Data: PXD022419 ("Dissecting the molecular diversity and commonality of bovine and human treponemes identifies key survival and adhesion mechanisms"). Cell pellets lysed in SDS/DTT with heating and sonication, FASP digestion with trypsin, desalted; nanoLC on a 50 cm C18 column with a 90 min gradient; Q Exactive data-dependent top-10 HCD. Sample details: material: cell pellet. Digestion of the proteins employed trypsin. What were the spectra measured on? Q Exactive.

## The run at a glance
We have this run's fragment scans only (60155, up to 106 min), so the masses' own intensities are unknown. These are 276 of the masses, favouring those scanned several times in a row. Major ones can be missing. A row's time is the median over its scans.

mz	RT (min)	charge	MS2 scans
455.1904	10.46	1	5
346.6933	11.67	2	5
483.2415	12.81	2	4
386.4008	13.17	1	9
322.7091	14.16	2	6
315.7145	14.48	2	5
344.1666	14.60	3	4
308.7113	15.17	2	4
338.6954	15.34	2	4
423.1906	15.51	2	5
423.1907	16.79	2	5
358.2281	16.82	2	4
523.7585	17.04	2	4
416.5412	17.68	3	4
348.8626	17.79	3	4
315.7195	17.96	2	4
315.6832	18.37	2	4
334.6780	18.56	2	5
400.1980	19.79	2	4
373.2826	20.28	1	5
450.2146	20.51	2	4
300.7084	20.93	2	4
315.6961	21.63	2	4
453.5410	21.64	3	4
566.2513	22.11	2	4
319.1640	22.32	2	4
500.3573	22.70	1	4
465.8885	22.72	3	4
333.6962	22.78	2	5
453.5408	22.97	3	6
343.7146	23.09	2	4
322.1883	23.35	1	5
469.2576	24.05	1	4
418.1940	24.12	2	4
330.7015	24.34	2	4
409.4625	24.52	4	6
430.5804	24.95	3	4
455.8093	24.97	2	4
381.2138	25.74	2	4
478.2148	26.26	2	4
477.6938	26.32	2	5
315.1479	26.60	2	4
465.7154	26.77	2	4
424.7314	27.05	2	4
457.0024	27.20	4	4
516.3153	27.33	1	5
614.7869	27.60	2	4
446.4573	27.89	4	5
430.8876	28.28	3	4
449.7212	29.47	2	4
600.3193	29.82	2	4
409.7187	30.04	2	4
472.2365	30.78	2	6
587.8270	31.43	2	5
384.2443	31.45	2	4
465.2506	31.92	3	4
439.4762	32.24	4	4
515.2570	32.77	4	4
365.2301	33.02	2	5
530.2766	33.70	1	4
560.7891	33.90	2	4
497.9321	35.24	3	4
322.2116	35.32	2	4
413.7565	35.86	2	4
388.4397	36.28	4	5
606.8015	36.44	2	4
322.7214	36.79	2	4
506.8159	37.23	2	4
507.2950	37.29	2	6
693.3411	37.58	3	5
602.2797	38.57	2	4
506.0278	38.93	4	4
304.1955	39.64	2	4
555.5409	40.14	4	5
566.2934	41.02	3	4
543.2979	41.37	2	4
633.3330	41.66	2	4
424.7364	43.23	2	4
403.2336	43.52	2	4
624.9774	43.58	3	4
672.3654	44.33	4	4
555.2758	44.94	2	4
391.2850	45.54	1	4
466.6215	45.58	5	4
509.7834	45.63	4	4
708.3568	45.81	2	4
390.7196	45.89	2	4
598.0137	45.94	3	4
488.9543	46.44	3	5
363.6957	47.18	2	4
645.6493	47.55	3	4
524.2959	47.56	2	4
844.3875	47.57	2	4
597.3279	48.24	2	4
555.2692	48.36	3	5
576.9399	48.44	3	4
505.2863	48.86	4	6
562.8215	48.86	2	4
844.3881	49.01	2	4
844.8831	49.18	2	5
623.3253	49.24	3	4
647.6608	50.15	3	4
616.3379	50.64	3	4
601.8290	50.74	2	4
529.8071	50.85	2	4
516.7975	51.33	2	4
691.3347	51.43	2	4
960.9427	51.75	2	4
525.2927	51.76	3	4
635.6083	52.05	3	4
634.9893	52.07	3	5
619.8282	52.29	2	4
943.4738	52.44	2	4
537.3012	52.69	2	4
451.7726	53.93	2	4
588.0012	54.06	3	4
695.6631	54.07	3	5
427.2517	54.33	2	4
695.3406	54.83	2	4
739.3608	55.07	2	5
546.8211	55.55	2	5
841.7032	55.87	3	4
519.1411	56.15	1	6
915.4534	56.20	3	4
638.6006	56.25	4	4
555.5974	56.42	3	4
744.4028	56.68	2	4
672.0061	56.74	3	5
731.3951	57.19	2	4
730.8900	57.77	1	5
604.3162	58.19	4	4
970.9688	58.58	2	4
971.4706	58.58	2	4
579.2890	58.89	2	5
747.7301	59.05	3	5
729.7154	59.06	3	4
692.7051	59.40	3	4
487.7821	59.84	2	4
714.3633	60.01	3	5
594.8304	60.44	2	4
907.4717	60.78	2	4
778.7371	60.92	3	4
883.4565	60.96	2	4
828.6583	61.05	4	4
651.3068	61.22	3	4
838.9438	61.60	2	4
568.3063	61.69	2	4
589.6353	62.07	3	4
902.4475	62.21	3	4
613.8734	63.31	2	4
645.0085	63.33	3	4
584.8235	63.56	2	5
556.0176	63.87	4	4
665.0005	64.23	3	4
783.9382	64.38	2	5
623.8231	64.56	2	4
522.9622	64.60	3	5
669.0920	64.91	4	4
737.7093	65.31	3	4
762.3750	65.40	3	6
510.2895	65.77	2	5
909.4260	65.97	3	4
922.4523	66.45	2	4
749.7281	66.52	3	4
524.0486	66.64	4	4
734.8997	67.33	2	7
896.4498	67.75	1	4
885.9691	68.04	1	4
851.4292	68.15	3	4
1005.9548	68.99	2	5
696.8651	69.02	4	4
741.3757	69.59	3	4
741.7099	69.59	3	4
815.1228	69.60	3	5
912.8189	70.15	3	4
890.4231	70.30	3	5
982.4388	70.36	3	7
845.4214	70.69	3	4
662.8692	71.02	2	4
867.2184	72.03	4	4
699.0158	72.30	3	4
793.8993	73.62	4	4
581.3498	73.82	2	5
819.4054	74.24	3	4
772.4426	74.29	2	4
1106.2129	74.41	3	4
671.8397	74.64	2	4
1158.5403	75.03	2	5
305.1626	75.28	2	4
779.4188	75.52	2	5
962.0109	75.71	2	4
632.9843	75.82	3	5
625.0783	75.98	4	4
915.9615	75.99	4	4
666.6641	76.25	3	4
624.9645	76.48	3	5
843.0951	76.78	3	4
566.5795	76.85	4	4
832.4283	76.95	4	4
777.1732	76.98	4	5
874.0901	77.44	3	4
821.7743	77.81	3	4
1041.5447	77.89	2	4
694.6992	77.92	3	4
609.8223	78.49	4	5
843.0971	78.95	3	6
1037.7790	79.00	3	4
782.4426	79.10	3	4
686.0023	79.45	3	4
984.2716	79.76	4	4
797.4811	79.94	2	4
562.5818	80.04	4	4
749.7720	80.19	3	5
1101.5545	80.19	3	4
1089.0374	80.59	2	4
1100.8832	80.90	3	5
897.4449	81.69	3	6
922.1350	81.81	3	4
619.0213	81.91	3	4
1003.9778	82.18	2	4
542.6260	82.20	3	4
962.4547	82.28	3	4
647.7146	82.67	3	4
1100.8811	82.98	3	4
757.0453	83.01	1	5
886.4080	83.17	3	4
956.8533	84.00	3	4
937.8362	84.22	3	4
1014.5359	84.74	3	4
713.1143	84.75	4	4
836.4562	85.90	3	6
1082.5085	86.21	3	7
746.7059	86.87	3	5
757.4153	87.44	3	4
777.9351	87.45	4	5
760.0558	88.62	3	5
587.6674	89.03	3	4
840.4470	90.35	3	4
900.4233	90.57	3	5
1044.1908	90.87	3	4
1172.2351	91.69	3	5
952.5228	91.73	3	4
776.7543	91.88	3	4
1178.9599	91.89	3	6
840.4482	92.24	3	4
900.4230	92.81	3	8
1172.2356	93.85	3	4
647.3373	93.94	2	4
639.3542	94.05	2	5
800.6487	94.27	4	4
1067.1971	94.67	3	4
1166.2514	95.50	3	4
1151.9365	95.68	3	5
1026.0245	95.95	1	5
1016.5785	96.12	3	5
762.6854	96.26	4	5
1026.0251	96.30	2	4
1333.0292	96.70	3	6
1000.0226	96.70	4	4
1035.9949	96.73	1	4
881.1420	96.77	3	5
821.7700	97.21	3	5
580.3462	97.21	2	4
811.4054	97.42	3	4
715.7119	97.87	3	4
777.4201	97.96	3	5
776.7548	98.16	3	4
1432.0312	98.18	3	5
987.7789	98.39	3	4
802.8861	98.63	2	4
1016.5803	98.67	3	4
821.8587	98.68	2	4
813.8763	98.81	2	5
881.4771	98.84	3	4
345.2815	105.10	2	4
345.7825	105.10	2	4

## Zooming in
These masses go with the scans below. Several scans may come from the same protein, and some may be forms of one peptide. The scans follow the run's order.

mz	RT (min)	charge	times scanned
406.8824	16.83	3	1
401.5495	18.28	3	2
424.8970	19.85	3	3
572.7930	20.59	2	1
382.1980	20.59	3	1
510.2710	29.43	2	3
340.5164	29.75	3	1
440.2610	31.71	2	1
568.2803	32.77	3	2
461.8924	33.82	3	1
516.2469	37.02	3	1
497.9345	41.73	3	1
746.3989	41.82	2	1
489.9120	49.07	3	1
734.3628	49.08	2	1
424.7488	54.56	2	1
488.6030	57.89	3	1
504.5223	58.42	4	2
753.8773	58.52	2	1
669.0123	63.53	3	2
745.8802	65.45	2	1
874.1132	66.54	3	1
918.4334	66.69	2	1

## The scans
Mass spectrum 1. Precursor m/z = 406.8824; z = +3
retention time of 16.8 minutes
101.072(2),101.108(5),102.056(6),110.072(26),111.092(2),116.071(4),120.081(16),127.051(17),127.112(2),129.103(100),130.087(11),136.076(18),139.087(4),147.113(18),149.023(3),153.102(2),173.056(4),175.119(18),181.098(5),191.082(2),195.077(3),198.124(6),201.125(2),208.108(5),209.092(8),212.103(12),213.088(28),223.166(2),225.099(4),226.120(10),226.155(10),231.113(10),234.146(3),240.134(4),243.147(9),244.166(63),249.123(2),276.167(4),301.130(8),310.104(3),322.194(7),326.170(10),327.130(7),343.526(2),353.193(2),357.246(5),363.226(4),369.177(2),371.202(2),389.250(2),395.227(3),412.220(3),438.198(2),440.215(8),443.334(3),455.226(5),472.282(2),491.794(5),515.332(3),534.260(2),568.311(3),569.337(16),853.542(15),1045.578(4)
Interpretation: GDEKRPM[+15.9949]LTR 90%
Labelled peaks:
101.108 immonium K
102.056 immonium E
173.056 b2
175.119 y1
276.167 y2
363.226 y6-CH4SO^2
389.250 y3
395.227 y6^2
569.337 y5-CH4SO
853.542 y7-CH4SO

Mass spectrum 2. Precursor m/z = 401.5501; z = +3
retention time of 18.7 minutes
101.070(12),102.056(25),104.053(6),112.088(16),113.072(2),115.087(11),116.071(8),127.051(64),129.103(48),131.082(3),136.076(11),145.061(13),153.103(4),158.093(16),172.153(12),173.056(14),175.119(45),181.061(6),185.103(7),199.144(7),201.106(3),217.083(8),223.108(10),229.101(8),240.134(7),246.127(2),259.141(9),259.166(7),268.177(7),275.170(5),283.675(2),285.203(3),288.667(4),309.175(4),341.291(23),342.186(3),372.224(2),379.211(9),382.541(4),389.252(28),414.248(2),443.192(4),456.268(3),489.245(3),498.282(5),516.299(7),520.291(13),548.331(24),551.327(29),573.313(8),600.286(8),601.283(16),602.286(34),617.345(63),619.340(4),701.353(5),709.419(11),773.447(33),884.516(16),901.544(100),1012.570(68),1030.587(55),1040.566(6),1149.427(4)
Compared with scan 1, the neutral mass is about 16.00 Da lighter. Shared peaks include that scan's b2, y1 and y3.
Interpretation: GDEKRPMLTR 99%
Labelled peaks:
102.056 immonium E
104.053 immonium M
112.088 immonium R-NH3
145.061 a2
158.093 y1-NH3
173.056 b2
175.119 y1
201.106 internal PM-CO
229.101 internal PM
259.141 y2-NH3
285.203 internal KR
309.175 y5^2
342.186 internal PML
372.224 y3-NH3
382.541 y9^3
389.252 y3
414.248 internal EKR
520.291 y4
573.313 y9^2
617.345 y5
773.447 y6
884.516 y7-NH3
901.544 y7
1012.570 y8-H2O
1030.587 y8

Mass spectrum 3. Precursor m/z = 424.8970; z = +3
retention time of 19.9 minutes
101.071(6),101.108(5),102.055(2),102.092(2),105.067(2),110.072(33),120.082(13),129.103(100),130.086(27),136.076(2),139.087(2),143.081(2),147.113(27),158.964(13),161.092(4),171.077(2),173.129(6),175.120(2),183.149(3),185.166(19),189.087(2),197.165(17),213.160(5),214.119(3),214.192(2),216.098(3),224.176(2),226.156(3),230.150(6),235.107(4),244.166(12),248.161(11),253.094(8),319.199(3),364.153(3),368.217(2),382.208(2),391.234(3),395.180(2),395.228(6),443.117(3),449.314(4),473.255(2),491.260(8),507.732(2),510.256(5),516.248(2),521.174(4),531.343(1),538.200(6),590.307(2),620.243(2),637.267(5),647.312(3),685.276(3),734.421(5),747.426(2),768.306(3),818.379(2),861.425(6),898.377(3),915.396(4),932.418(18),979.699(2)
Interpretation: KIVNGNHDFTK 99%
Labelled peaks:
101.108 a1
110.072 immonium H
120.082 immonium F
129.103 y1-H2O
130.086 y1-NH3
147.113 y1
214.192 a2
224.176 b2-H2O
230.150 y2-H2O
248.161 y2
382.208 b7^2
395.228 y3
507.732 y9-NH3^2
510.256 y4
516.248 y9^2
647.312 y5
818.379 y7
861.425 b8-NH3
915.396 y8-NH3
932.418 y8

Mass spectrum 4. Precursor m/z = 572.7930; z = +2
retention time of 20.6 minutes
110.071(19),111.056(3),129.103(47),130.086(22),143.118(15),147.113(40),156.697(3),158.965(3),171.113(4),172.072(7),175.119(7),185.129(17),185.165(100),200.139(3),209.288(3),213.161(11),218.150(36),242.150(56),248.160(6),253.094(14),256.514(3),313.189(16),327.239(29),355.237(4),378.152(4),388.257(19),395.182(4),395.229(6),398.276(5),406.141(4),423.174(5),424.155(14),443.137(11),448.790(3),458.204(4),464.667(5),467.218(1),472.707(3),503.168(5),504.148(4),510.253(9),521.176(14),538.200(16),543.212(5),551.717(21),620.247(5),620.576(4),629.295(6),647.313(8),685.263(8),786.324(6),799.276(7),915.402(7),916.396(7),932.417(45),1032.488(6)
Against scan 3, this peptide measures about 128.10 Da lighter. The peaks in common include scan 3's y1, y2, y3, y4, y5 and y8.
Interpretation: IVNGNHDFTK 99%
Labelled peaks:
110.071 immonium H
129.103 y1-H2O
130.086 y1-NH3
147.113 y1
185.165 a2
213.161 b2
248.160 y2
395.229 y3
423.174 internal NGNH
424.155 internal GNHD
458.204 y8-NH3^2
510.253 y4
629.295 y5-H2O
647.313 y5
915.402 y8-NH3
932.417 y8

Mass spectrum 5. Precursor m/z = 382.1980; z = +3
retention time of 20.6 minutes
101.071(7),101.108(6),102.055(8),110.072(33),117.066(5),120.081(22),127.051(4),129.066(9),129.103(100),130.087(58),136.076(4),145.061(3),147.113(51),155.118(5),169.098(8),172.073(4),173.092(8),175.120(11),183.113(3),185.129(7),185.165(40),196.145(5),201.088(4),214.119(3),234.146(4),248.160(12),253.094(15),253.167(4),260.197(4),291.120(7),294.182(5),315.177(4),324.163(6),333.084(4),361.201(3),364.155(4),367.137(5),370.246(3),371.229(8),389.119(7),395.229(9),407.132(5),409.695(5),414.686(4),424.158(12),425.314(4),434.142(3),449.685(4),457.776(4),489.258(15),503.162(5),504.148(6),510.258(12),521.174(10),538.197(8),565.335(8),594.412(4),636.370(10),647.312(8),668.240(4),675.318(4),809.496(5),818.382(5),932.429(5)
Same neutral mass as scan 4, in a different charge state and at about the same time. Shared peaks include that scan's y1, y2, y3, y4, y5 and y8.
Interpretation: IVNGNHDFTK 99%
Labelled peaks:
101.108 immonium K
110.072 immonium H
120.081 immonium F
129.103 y1-H2O
130.087 y1-NH3
147.113 y1
172.073 internal NG
185.165 a2
214.119 internal VN
248.160 y2
253.094 internal HD
324.163 y5^2
367.137 internal NHD
395.229 y3
409.695 y7^2
424.158 internal GNHD
510.258 y4
647.312 y5
818.382 y7
932.429 y8

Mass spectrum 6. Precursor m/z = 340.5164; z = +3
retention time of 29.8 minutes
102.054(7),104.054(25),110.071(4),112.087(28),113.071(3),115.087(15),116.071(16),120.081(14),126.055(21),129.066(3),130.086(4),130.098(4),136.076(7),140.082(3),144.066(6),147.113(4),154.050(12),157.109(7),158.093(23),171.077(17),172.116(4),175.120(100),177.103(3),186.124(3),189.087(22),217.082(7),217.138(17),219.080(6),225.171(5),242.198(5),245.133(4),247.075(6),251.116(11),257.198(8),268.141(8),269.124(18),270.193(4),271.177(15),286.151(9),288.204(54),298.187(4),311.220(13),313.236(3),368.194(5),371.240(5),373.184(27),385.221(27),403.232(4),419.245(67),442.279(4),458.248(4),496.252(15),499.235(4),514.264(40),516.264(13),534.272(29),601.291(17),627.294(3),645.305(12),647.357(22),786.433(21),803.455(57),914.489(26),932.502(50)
Interpretation: SERLDMIR 99%
Labelled peaks:
102.054 immonium E
104.054 immonium M
112.087 immonium R-NH3
157.109 y1-H2O
158.093 y1-NH3
175.120 y1
189.087 a2
217.082 b2
217.138 internal MI-CO
219.080 internal DM-CO
245.133 internal MI
247.075 internal DM
268.141 internal ER-H2O
270.193 y2-H2O
271.177 y2-NH3
286.151 internal ER
288.204 y2
373.184 b3
385.221 internal RLD
419.245 y3
514.264 internal ERLD
516.264 y4-H2O
534.272 y4
601.291 b5
647.357 y5
786.433 y6-NH3
803.455 y6
914.489 y7-H2O
932.502 y7

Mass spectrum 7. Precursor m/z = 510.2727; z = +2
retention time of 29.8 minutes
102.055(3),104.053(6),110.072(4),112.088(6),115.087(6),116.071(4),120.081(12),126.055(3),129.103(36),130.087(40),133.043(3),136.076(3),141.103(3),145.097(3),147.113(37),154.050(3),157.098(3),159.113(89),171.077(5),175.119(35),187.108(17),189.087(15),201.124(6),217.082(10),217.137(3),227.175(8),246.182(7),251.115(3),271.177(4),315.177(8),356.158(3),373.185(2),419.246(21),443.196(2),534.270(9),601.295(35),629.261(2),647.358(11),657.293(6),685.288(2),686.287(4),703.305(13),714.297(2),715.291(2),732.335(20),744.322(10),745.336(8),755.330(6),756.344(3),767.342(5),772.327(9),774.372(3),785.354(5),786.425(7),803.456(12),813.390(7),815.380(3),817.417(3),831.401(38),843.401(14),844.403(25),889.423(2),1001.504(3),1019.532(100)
The same neutral mass as scan 6, at another charge and at about the same time. The peaks in common include scan 6's b2, b3, b5, y1, y3, y4, y5 and y6.
Interpretation: SERLDMIR 99%
Labelled peaks:
102.055 immonium E
104.053 immonium M
112.088 immonium R-NH3
175.119 y1
189.087 a2
217.082 b2
271.177 y2-NH3
315.177 y5-H2O^2
356.158 b3-NH3
373.185 b3
419.246 y3
534.270 y4
601.295 b5
647.358 y5
732.335 b6
786.425 y6-NH3
803.456 y6
1019.532 parent

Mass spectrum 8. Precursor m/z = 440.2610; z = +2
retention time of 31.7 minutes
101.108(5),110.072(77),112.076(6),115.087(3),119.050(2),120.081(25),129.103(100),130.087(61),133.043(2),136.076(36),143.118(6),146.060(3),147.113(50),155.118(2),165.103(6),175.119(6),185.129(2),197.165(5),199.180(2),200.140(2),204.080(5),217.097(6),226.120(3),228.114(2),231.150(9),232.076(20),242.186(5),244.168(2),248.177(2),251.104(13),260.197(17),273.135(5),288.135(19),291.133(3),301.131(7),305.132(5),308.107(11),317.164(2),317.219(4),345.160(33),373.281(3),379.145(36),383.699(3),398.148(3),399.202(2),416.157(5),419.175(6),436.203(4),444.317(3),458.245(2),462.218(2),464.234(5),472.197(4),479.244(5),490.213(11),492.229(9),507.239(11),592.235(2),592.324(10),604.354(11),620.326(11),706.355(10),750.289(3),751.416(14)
Interpretation: KFC[+57.0215]ALLK 99%
Labelled peaks:
101.108 a1
120.081 immonium F
129.103 y1-H2O
130.087 y1-NH3
133.043 immonium C(cam)
147.113 y1
242.186 y2-H2O
248.177 a2
260.197 y2
345.160 internal C[+57.0215]AL
373.281 y3
379.145 internal FC[+57.0215]A
419.175 b3-NH3
436.203 b3
444.317 y4
458.245 internal C[+57.0215]ALL
479.244 a4
490.213 b4-NH3
492.229 internal FC[+57.0215]AL
507.239 b4
604.354 y5
620.326 b5
751.416 y6

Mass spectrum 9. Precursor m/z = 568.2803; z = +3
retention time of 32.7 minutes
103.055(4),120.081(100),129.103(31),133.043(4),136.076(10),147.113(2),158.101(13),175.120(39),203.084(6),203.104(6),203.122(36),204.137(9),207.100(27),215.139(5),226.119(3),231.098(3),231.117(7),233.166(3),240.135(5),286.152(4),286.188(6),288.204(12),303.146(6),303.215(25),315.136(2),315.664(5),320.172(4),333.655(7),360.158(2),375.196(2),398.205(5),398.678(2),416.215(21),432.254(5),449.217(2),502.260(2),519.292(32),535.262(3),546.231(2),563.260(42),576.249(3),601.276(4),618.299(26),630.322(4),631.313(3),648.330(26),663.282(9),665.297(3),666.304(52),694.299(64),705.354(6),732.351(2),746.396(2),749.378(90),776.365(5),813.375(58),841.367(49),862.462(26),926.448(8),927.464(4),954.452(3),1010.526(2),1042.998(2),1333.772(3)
Interpretation: YRENMFITESEKR 99%
Labelled peaks:
120.081 immonium F
136.076 immonium Y
175.120 y1
203.104 internal TE-CO
215.139 internal IT
231.098 internal TE
286.152 internal RE
286.188 y2-NH3
303.146 b2-NH3
303.215 y2
315.664 y5-H2O^2
320.172 b2
375.196 y6^2
432.254 y3
449.217 b3
502.260 y4-NH3
519.292 y4
535.262 a4
546.231 b4-NH3
563.260 b4
630.322 y5-H2O
631.313 y5-NH3
648.330 y5
666.304 a5
694.299 b5
732.351 y6-NH3
749.378 y6
813.375 a6
841.367 b6
862.462 y7
954.452 b7
Apparently also in the isolation window: MVEISC[+57.0215]PDGK (2+, m/z 568.26): y1 147.113, y2 204.137, b2 231.117, b3 360.158, y4 416.215, y5 576.249, y6 663.282, y7 776.365

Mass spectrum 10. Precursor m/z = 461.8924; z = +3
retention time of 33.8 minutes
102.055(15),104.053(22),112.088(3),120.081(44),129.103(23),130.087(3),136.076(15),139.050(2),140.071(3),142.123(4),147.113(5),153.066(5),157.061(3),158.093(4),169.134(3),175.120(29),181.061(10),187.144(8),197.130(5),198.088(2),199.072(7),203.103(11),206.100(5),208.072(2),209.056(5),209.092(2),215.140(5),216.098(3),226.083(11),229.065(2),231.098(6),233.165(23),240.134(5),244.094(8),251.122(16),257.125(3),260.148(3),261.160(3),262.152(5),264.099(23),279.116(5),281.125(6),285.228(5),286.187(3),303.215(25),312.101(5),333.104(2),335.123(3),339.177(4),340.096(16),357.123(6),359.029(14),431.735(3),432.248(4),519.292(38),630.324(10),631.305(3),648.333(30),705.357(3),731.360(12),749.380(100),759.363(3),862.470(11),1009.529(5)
Compared with scan 9, this peptide measures about 319.16 Da lighter. Shared peaks include scan 9's y1, y2, y4, y5, y6 and y7. Shifted by that mass: scan 9's b4 to 244.094 (b2 here).
Interpretation: ENMFITESEKR 99%
Labelled peaks:
102.055 a1
104.053 immonium M
112.088 immonium R-NH3
120.081 immonium F
158.093 y1-NH3
175.120 y1
187.144 internal IT-CO
197.130 internal IT-H2O
203.103 internal TE-CO
215.140 internal IT
216.098 a2
226.083 b2-H2O
231.098 internal TE
233.165 internal FI-CO
244.094 b2
251.122 internal MF-CO
260.148 y4^2
261.160 internal FI
279.116 internal MF
286.187 y2-NH3
303.215 y2
357.123 b3-H2O
431.735 y7^2
519.292 y4
630.324 y5-H2O
631.305 y5-NH3
648.333 y5
731.360 y6-H2O
749.380 y6
862.470 y7
1009.529 y8

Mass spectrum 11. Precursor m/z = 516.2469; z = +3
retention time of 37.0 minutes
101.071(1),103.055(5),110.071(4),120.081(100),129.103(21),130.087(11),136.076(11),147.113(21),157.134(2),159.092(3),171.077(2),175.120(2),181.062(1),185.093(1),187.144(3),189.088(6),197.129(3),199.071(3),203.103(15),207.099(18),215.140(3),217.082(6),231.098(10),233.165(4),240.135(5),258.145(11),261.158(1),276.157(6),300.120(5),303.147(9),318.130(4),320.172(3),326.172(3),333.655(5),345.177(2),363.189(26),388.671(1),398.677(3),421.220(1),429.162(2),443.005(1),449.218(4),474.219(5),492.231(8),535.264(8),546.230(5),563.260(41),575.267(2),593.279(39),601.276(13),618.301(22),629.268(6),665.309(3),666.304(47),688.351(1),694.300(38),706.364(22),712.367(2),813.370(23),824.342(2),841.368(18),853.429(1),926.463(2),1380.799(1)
Relative to scan 9, this peptide measures about 156.10 Da lighter. The peaks in common include scan 9's b2, b3, b4, b5 and b6. Shifted by that mass: that scan's y2 to 147.113 (y1 here), y3 to 276.157 (y2 here), y4 to 363.189 (y3 here), y5 to 492.231 (y4 here), y6 to 593.279 (y5 here).
Interpretation: YRENMFITESEK 99%
Labelled peaks:
120.081 immonium F
129.103 y1-H2O
130.087 y1-NH3
136.076 immonium Y
147.113 y1
187.144 internal IT-CO
189.088 internal ES-CO
197.129 internal IT-H2O
199.071 internal ES-H2O
203.103 internal TE-CO
215.140 internal IT
217.082 internal ES
231.098 internal TE
233.165 internal FI-CO
258.145 y2-H2O
261.158 internal FI
276.157 y2
300.120 internal TES-H2O
303.147 b2-NH3
318.130 internal TES
320.172 b2
345.177 y3-H2O
363.189 y3
421.220 a3
449.218 b3
474.219 y4-H2O
492.231 y4
535.264 a4
546.230 b4-NH3
563.260 b4
575.267 y5-H2O
593.279 y5
666.304 a5
688.351 y6-H2O
694.300 b5
706.364 y6
813.370 a6
824.342 b6-NH3
841.368 b6
853.429 y7

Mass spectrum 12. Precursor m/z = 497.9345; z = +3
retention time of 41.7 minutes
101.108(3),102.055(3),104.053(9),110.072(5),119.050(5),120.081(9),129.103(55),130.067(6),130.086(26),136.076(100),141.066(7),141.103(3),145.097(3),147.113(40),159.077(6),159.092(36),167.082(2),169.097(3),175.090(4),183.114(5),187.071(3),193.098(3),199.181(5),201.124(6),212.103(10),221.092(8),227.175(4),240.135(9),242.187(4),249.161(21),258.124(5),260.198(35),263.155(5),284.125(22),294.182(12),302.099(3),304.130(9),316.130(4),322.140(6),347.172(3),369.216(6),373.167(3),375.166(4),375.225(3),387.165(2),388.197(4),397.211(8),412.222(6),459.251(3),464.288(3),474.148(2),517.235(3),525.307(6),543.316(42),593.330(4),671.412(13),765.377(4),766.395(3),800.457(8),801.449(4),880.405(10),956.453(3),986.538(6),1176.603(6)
Interpretation: IYGTAWEKPADLK 99%
Labelled peaks:
101.108 immonium K
102.055 immonium E
129.103 y1-H2O
130.086 y1-NH3
136.076 immonium Y
141.066 internal GT-H2O
141.103 internal PA-CO
147.113 y1
159.077 internal GT
159.092 immonium W
169.097 internal PA
187.071 internal AD
193.098 internal YG-CO
221.092 internal YG
242.187 y2-H2O
249.161 a2
258.124 internal AW
260.198 y2
263.155 y5-H2O^2
284.125 internal PAD
304.130 internal YGT-H2O
316.130 internal WE
322.140 internal YGT
375.225 y3
387.165 internal AWE
397.211 internal PADL
412.222 internal KPAD
525.307 y5-H2O
543.316 y5
671.412 y6
800.457 y7
986.538 y8
Apparently also in the isolation window: IDGDEGIFK (2+, m/z 497.25): y2 294.182, y4 464.288, y5 593.330, y7 765.377, y8 880.405

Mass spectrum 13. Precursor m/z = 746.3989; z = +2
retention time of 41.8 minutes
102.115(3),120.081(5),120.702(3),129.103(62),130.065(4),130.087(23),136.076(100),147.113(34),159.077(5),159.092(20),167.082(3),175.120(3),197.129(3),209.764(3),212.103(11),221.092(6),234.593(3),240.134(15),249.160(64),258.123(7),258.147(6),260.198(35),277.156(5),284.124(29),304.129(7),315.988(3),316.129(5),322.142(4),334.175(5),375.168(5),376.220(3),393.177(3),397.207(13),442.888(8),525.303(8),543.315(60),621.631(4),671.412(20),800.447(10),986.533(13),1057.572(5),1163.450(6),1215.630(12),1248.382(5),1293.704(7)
Same neutral mass as scan 12, in a different charge state and at about the same time. The peaks in common include that scan's y1, y2, y5, y6, y7 and y8.
Interpretation: IYGTAWEKPADLK 99%
Labelled peaks:
129.103 y1-H2O
130.087 y1-NH3
136.076 immonium Y
147.113 y1
159.077 internal GT
159.092 immonium W
221.092 internal YG
240.134 internal EK-H2O
249.160 a2
258.123 internal AW
258.147 internal EK
260.198 y2
277.156 b2
284.124 internal PAD
304.129 internal YGT-H2O
316.129 internal WE
322.142 internal YGT
334.175 b3
393.177 internal YGTA
397.207 internal PADL
525.303 y5-H2O
543.315 y5
671.412 y6
800.447 y7
986.533 y8
1057.572 y9
1215.630 y11

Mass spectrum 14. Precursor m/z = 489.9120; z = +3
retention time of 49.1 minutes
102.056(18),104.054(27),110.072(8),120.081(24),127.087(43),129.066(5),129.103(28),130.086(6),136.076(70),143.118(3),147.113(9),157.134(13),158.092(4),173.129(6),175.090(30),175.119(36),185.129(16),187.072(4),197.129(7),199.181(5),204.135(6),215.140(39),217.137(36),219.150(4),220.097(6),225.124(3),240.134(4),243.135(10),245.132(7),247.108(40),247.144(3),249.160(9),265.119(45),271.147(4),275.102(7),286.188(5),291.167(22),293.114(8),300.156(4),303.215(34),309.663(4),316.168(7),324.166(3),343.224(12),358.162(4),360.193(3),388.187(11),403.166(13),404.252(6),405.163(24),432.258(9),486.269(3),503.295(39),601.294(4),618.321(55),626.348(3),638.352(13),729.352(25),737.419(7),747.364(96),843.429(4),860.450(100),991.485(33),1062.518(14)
Interpretation: EYLAMLEDAEKR 99%
Labelled peaks:
102.056 a1
104.054 immonium M
136.076 immonium Y
157.134 internal LA-CO
158.092 y1-NH3
175.119 y1
185.129 internal LA
187.072 internal DA
215.140 internal LE-CO
217.137 internal ML-CO
225.124 internal LE-H2O
243.135 internal LE
245.132 internal ML
265.119 a2
275.102 b2-H2O
286.188 y2-NH3
293.114 b2
303.215 y2
309.663 y5^2
316.168 internal LAM
358.162 internal LED
388.187 b3-H2O
432.258 y3
486.269 y4-NH3
503.295 y4
601.294 y5-NH3
618.321 y5
729.352 y6-H2O
747.364 y6
843.429 y7-NH3
860.450 y7
991.485 y8
1062.518 y9

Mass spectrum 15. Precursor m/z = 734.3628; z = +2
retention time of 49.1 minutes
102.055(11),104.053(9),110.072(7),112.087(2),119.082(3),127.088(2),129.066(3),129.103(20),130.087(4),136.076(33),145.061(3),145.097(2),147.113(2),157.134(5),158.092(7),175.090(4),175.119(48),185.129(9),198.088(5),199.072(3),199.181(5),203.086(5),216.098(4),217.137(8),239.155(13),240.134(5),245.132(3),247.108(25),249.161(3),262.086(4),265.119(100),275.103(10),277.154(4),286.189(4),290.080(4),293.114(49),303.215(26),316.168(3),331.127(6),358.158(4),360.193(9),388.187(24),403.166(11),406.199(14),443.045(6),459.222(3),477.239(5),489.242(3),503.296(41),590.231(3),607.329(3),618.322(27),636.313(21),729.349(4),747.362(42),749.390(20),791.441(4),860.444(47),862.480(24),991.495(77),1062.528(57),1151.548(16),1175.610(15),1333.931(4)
Same neutral mass as scan 14, in a different charge state and at about the same time. Recurring here: that scan's y1, y2, y4, y5, y6, y7, y8 and y9.
Interpretation: EYLAMLEDAEKR 99%
Labelled peaks:
102.055 a1
104.053 immonium M
112.087 immonium R-NH3
136.076 immonium Y
157.134 internal LA-CO
158.092 y1-NH3
175.090 internal AM-CO
175.119 y1
185.129 internal LA
203.086 internal AM
217.137 internal ML-CO
245.132 internal ML
249.161 internal YL-CO
265.119 a2
275.103 b2-H2O
277.154 internal YL
286.189 y2-NH3
293.114 b2
303.215 y2
316.168 internal LAM
388.187 b3-H2O
406.199 b3
459.222 b4-H2O
477.239 b4
503.296 y4
618.322 y5
729.349 y6-H2O
747.362 y6
860.444 y7
991.495 y8
1062.528 y9
1175.610 y10
Apparently also in the isolation window: GSATC[+57.0215]ELIFENAR (2+, m/z 734.35): b2 145.061, b3 216.098, y4 489.242, y5 636.313, y7 862.480, y9 1151.548

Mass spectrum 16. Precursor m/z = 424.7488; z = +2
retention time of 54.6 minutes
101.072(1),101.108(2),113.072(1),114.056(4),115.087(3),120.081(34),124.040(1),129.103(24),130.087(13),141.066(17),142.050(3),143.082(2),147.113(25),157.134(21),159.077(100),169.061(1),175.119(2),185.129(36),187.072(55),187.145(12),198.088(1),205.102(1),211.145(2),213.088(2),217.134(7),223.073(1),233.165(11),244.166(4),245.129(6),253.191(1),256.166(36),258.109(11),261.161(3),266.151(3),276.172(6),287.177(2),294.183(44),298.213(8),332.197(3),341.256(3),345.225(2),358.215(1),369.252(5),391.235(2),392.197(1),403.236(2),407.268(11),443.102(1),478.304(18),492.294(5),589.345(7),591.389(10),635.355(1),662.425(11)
Interpretation: DAALALFK 99%
Labelled peaks:
101.108 immonium K
115.087 internal AA-CO
120.081 immonium F
129.103 y1-H2O
130.087 y1-NH3
143.082 internal AA
147.113 y1
157.134 internal AL-CO
159.077 a2
169.061 b2-H2O
185.129 internal AL
187.072 b2
256.166 internal AAL
258.109 b3
276.172 y2-H2O
294.183 y2
298.213 internal LAL
332.197 internal ALF
369.252 internal ALAL
407.268 y3
478.304 y4
591.389 y5
662.425 y6
Apparently also in the isolation window: FIPFGIR (2+, m/z 425.25): y1 175.119, b2 261.161, y3 345.225, b3 358.215, y4 492.294, y5 589.345

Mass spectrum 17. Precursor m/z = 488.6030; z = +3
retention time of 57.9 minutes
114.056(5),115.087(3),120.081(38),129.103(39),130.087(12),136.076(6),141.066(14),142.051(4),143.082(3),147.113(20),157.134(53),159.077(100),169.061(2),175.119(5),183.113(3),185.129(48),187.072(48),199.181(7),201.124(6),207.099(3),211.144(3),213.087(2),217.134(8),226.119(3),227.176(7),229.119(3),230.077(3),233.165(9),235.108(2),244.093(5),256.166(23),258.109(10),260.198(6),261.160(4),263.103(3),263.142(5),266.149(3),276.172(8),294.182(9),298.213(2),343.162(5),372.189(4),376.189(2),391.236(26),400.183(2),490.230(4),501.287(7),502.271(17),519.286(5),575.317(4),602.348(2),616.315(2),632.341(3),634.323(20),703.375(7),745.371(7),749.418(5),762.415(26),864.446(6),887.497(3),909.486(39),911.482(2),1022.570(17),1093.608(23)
Compared with scan 16, this peptide measures about 615.30 Da heavier. The peaks in common include that scan's b2, b3, y1 and y2. Moved by the same mass: that scan's y3 to 1022.570 (y8 here), y4 to 1093.608 (y9 here).
Interpretation: DAALALFKDQPFK 99%
Labelled peaks:
115.087 internal AA-CO
120.081 immonium F
129.103 y1-H2O
130.087 y1-NH3
143.082 internal AA
147.113 y1
157.134 internal AL-CO
159.077 a2
169.061 b2-H2O
185.129 internal AL
187.072 b2
226.119 internal QP
233.165 internal LF-CO
244.093 internal DQ
256.166 internal AAL
258.109 b3
261.160 internal LF
276.172 y2-H2O
294.182 y2
298.213 internal LAL
372.189 internal KDQ
391.236 y3
501.287 y4-H2O
502.271 y4-NH3
616.315 y5-H2O
634.323 y5
762.415 y6
909.486 y7
1022.570 y8
1093.608 y9

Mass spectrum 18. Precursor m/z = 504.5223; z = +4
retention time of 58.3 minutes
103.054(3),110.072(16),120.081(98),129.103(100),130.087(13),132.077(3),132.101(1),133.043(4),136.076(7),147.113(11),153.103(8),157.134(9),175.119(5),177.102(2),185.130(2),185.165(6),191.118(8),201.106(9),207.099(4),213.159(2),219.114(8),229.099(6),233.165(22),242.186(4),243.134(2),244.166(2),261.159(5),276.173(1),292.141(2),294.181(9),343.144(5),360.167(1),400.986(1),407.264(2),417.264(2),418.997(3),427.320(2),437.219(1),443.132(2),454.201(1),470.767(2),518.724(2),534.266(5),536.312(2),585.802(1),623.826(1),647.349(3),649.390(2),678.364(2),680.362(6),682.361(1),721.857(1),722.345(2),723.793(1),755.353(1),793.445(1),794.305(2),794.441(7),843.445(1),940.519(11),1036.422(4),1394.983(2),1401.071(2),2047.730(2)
Interpretation: LFALKPMNC[+57.0215]PGHIEIFK 99%
Labelled peaks:
110.072 immonium H
120.081 immonium F
129.103 y1-H2O
130.087 y1-NH3
133.043 immonium C(cam)
147.113 y1
157.134 internal AL-CO
185.130 internal AL
191.118 internal FA-CO
201.106 internal PM-CO
219.114 internal FA
229.099 internal PM
233.165 a2
242.186 internal LK
243.134 internal IE
261.159 b2
276.173 y2-H2O
292.141 internal PGH
294.181 y2
343.144 internal PMN
407.264 y3
470.767 y8^2
534.266 internal PGHIE
536.312 y4
647.349 internal PGHIEI
649.390 y5
721.857 y12^2
940.519 y8

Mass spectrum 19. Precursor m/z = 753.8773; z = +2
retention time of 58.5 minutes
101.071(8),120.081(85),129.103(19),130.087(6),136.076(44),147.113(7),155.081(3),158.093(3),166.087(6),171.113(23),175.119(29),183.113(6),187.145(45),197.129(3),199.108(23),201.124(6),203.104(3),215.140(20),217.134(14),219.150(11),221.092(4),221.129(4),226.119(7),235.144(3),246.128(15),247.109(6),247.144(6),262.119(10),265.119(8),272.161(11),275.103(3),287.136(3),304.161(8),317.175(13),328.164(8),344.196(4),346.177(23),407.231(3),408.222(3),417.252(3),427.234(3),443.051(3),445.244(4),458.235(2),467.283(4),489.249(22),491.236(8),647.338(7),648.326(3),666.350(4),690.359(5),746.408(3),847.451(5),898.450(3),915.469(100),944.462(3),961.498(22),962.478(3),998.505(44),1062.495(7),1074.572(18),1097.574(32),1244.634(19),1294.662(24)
Interpretation: TPFVM[+15.9949]PQSLWER 99%
Labelled peaks:
101.071 immonium Q
120.081 immonium F
158.093 y1-NH3
171.113 a2
175.119 y1
199.108 b2
287.136 y2-NH3
304.161 y2
328.164 b3-H2O
344.196 internal PFV
346.177 b3
417.252 a4
427.234 b4-H2O
445.244 b4
458.235 y7^2
491.236 internal PFVM[+15.9949]
690.359 y5
898.450 y7-NH3
915.469 y7
998.505 y8-CH4SO
1062.495 y8
1097.574 y9-CH4SO

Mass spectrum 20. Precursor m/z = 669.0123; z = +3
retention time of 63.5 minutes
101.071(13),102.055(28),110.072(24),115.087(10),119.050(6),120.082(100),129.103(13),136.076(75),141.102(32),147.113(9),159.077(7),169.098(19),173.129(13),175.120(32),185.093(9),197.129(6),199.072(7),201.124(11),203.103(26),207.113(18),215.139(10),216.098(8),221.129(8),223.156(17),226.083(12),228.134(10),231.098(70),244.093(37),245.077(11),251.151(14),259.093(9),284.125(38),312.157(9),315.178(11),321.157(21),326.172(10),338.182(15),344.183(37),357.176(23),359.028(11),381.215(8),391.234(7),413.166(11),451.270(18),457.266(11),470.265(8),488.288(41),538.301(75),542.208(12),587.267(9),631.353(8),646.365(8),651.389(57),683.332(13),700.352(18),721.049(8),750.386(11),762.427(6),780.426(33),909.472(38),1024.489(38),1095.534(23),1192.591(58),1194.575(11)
Interpretation: TELINELPADEEISIYR 99%
Labelled peaks:
102.055 immonium E
136.076 immonium Y
141.102 internal PA-CO
169.098 internal PA
173.129 internal IS-CO
175.120 y1
201.124 internal IS
203.103 a2
216.098 internal NE-CO
226.083 internal NE-H2O
228.134 internal IN
231.098 b2
244.093 internal NE
245.077 internal DE
259.093 internal EE
284.125 internal PAD
321.157 y2-NH3
326.172 b3-H2O
338.182 y2
344.183 b3
357.176 internal INE
413.166 internal PADE
451.270 y3
457.266 b4
470.265 internal ELIN
538.301 y4
542.208 internal PADEE
651.389 y5
683.332 b6-NH3
700.352 b6
762.427 y6-H2O
780.426 y6
909.472 y7
1024.489 y8
1095.534 y9
1192.591 y10

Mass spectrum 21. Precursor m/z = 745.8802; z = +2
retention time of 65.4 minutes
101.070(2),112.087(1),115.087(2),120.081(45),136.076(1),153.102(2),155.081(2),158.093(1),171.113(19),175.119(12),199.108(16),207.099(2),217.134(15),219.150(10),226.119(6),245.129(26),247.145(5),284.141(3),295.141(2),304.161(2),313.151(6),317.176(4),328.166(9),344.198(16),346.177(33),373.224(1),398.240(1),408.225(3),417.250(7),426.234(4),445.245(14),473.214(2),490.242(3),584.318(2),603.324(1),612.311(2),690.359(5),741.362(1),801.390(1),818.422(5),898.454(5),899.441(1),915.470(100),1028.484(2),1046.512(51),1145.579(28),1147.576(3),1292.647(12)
Relative to scan 19, this peptide measures about 15.99 Da lighter. Shared peaks include that scan's b2, b3, b4, y1, y2, y5 and y7. Shifted by that mass: scan 19's y8 to 1046.512.
Interpretation: TPFVMPQSLWER 99%
Labelled peaks:
101.070 immonium Q
112.087 immonium R-NH3
120.081 immonium F
158.093 y1-NH3
171.113 a2
175.119 y1
199.108 b2
217.134 internal PF-CO
219.150 internal FV-CO
226.119 internal PQ
245.129 internal PF
247.145 internal FV
295.141 internal PQS-H2O
304.161 y2
313.151 internal PQS
328.166 b3-H2O
344.198 internal PFV
346.177 b3
417.250 a4
426.234 internal PQSL
445.245 b4
473.214 y3-NH3
490.242 y3
603.324 y4
612.311 internal PQSLW
690.359 y5
741.362 internal PQSLWE
801.390 b7
818.422 y6
915.470 y7
1046.512 y8
1145.579 y9
1292.647 y10

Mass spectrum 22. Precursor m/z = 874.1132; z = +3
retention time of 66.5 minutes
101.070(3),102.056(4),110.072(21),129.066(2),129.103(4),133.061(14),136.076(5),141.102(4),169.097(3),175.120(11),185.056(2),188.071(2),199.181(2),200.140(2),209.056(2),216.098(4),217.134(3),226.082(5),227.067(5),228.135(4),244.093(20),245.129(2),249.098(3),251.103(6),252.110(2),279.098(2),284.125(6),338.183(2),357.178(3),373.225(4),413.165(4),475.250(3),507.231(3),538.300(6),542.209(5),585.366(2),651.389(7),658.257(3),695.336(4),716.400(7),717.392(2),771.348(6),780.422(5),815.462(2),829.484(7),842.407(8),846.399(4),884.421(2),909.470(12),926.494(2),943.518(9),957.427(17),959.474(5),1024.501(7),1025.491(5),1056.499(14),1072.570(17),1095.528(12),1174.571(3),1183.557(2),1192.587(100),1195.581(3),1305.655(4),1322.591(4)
Relative to scan 20, the neutral mass is about 615.30 Da heavier. The peaks in common include scan 20's y2, y4, y5, y6, y7, y8, y9 and y10. Shifted by that mass: scan 20's b2 to 846.399 (b7 here), b3 to 959.474 (b8 here), b4 to 1072.570 (b9 here).
Interpretation: DQPFKTELINELPADEEISIYR 99%
Labelled peaks:
101.070 immonium Q
102.056 immonium E
136.076 immonium Y
141.102 internal PA-CO
169.097 internal PA
175.120 y1
200.140 internal IN-CO
216.098 a2
217.134 internal PF-CO
226.082 b2-H2O
227.067 b2-NH3
228.135 internal IN
244.093 b2
245.129 internal PF
284.125 internal PAD
338.183 y2
357.178 internal INE
373.225 internal PFK
413.165 internal PADE
538.300 y4
542.209 internal PADEE
651.389 y5
716.400 internal PFKTEL
780.422 y6
846.399 b7
909.470 y7
959.474 b8
1024.501 y8
1072.570 b9
1095.528 y9
1174.571 y10-H2O
1192.587 y10
Apparently also in the isolation window: DYQHNIITDTVEHVDFYEVER (3+, m/z 874.74): b2 279.098, b5 658.257, y5 695.336, b6 771.348, y6 842.407, y7 957.427, y8 1056.499

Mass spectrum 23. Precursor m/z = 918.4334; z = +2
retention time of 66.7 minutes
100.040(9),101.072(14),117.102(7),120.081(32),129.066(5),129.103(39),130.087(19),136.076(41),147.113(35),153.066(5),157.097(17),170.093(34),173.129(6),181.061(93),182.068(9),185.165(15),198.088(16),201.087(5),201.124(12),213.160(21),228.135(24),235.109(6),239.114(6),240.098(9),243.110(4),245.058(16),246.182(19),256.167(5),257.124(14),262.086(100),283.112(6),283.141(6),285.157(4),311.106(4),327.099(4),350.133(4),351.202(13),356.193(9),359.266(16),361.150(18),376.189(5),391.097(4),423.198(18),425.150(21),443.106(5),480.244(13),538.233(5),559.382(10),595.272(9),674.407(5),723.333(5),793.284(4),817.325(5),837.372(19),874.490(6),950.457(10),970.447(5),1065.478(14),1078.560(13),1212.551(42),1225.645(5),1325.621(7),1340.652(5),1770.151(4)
Interpretation: NM[+15.9949]YADFGFAEDSILVK 99%
Labelled peaks:
120.081 immonium F
129.103 y1-H2O
130.087 y1-NH3
136.076 immonium Y
147.113 y1
198.088 b2-CH4SO
245.058 b2-NH3
246.182 y2
262.086 b2
350.133 internal YAD
359.266 y3
361.150 b3-CH4SO
425.150 b3
559.382 y5
674.407 y6
874.490 y8
1225.645 y11
Apparently also in the isolation window: GVVQQIFDINQDEGFK (2+, m/z 918.97): b2 157.097, b3 256.167, y3 351.202, y4 480.244, y5 595.272, y6 723.333, y7 837.372, y8 950.457, y10 1212.551

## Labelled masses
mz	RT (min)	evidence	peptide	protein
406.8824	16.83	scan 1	GDEKRPM[+15.9949]LTR	thrS
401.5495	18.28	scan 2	GDEKRPMLTR	thrS
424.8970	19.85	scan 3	KIVNGNHDFTK	thrS
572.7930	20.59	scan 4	IVNGNHDFTK	thrS
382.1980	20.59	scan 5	IVNGNHDFTK	thrS
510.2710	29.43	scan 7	SERLDMIR	thrS
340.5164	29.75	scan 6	SERLDMIR	thrS
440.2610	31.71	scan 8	KFC[+57.0215]ALLK	thrS
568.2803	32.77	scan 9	YRENMFITESEKR	thrS
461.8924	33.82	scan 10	ENMFITESEKR	thrS
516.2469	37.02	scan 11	YRENMFITESEK	thrS
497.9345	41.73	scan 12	IYGTAWEKPADLK	thrS
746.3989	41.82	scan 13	IYGTAWEKPADLK	thrS
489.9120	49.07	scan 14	EYLAMLEDAEKR	thrS
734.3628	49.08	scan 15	EYLAMLEDAEKR	thrS
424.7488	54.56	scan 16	DAALALFK	thrS
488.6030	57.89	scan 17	DAALALFKDQPFK	thrS
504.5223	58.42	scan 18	LFALKPMNC[+57.0215]PGHIEIFK	thrS
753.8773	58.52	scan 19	TPFVM[+15.9949]PQSLWER	thrS
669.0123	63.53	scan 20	TELINELPADEEISIYR	thrS
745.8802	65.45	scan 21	TPFVMPQSLWER	thrS
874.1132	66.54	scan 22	DQPFKTELINELPADEEISIYR	thrS
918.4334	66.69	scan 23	NM[+15.9949]YADFGFAEDSILVK	thrS

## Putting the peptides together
- Scans 1, 2, 3, 4, 5, 6, 7, 8, 9, 10, 11, 12, 13, 14, 15, 16, 17, 18, 19, 20, 21, 22 and 23: 17 peptides of Threonine--tRNA ligase (thrS, A0A0B7GZ01, Treponema phagedenis). These scans cover residues 6-13, 67-77, 83-112, 148-182, 235-246, 253-282 and 339-361 of its 583 residues.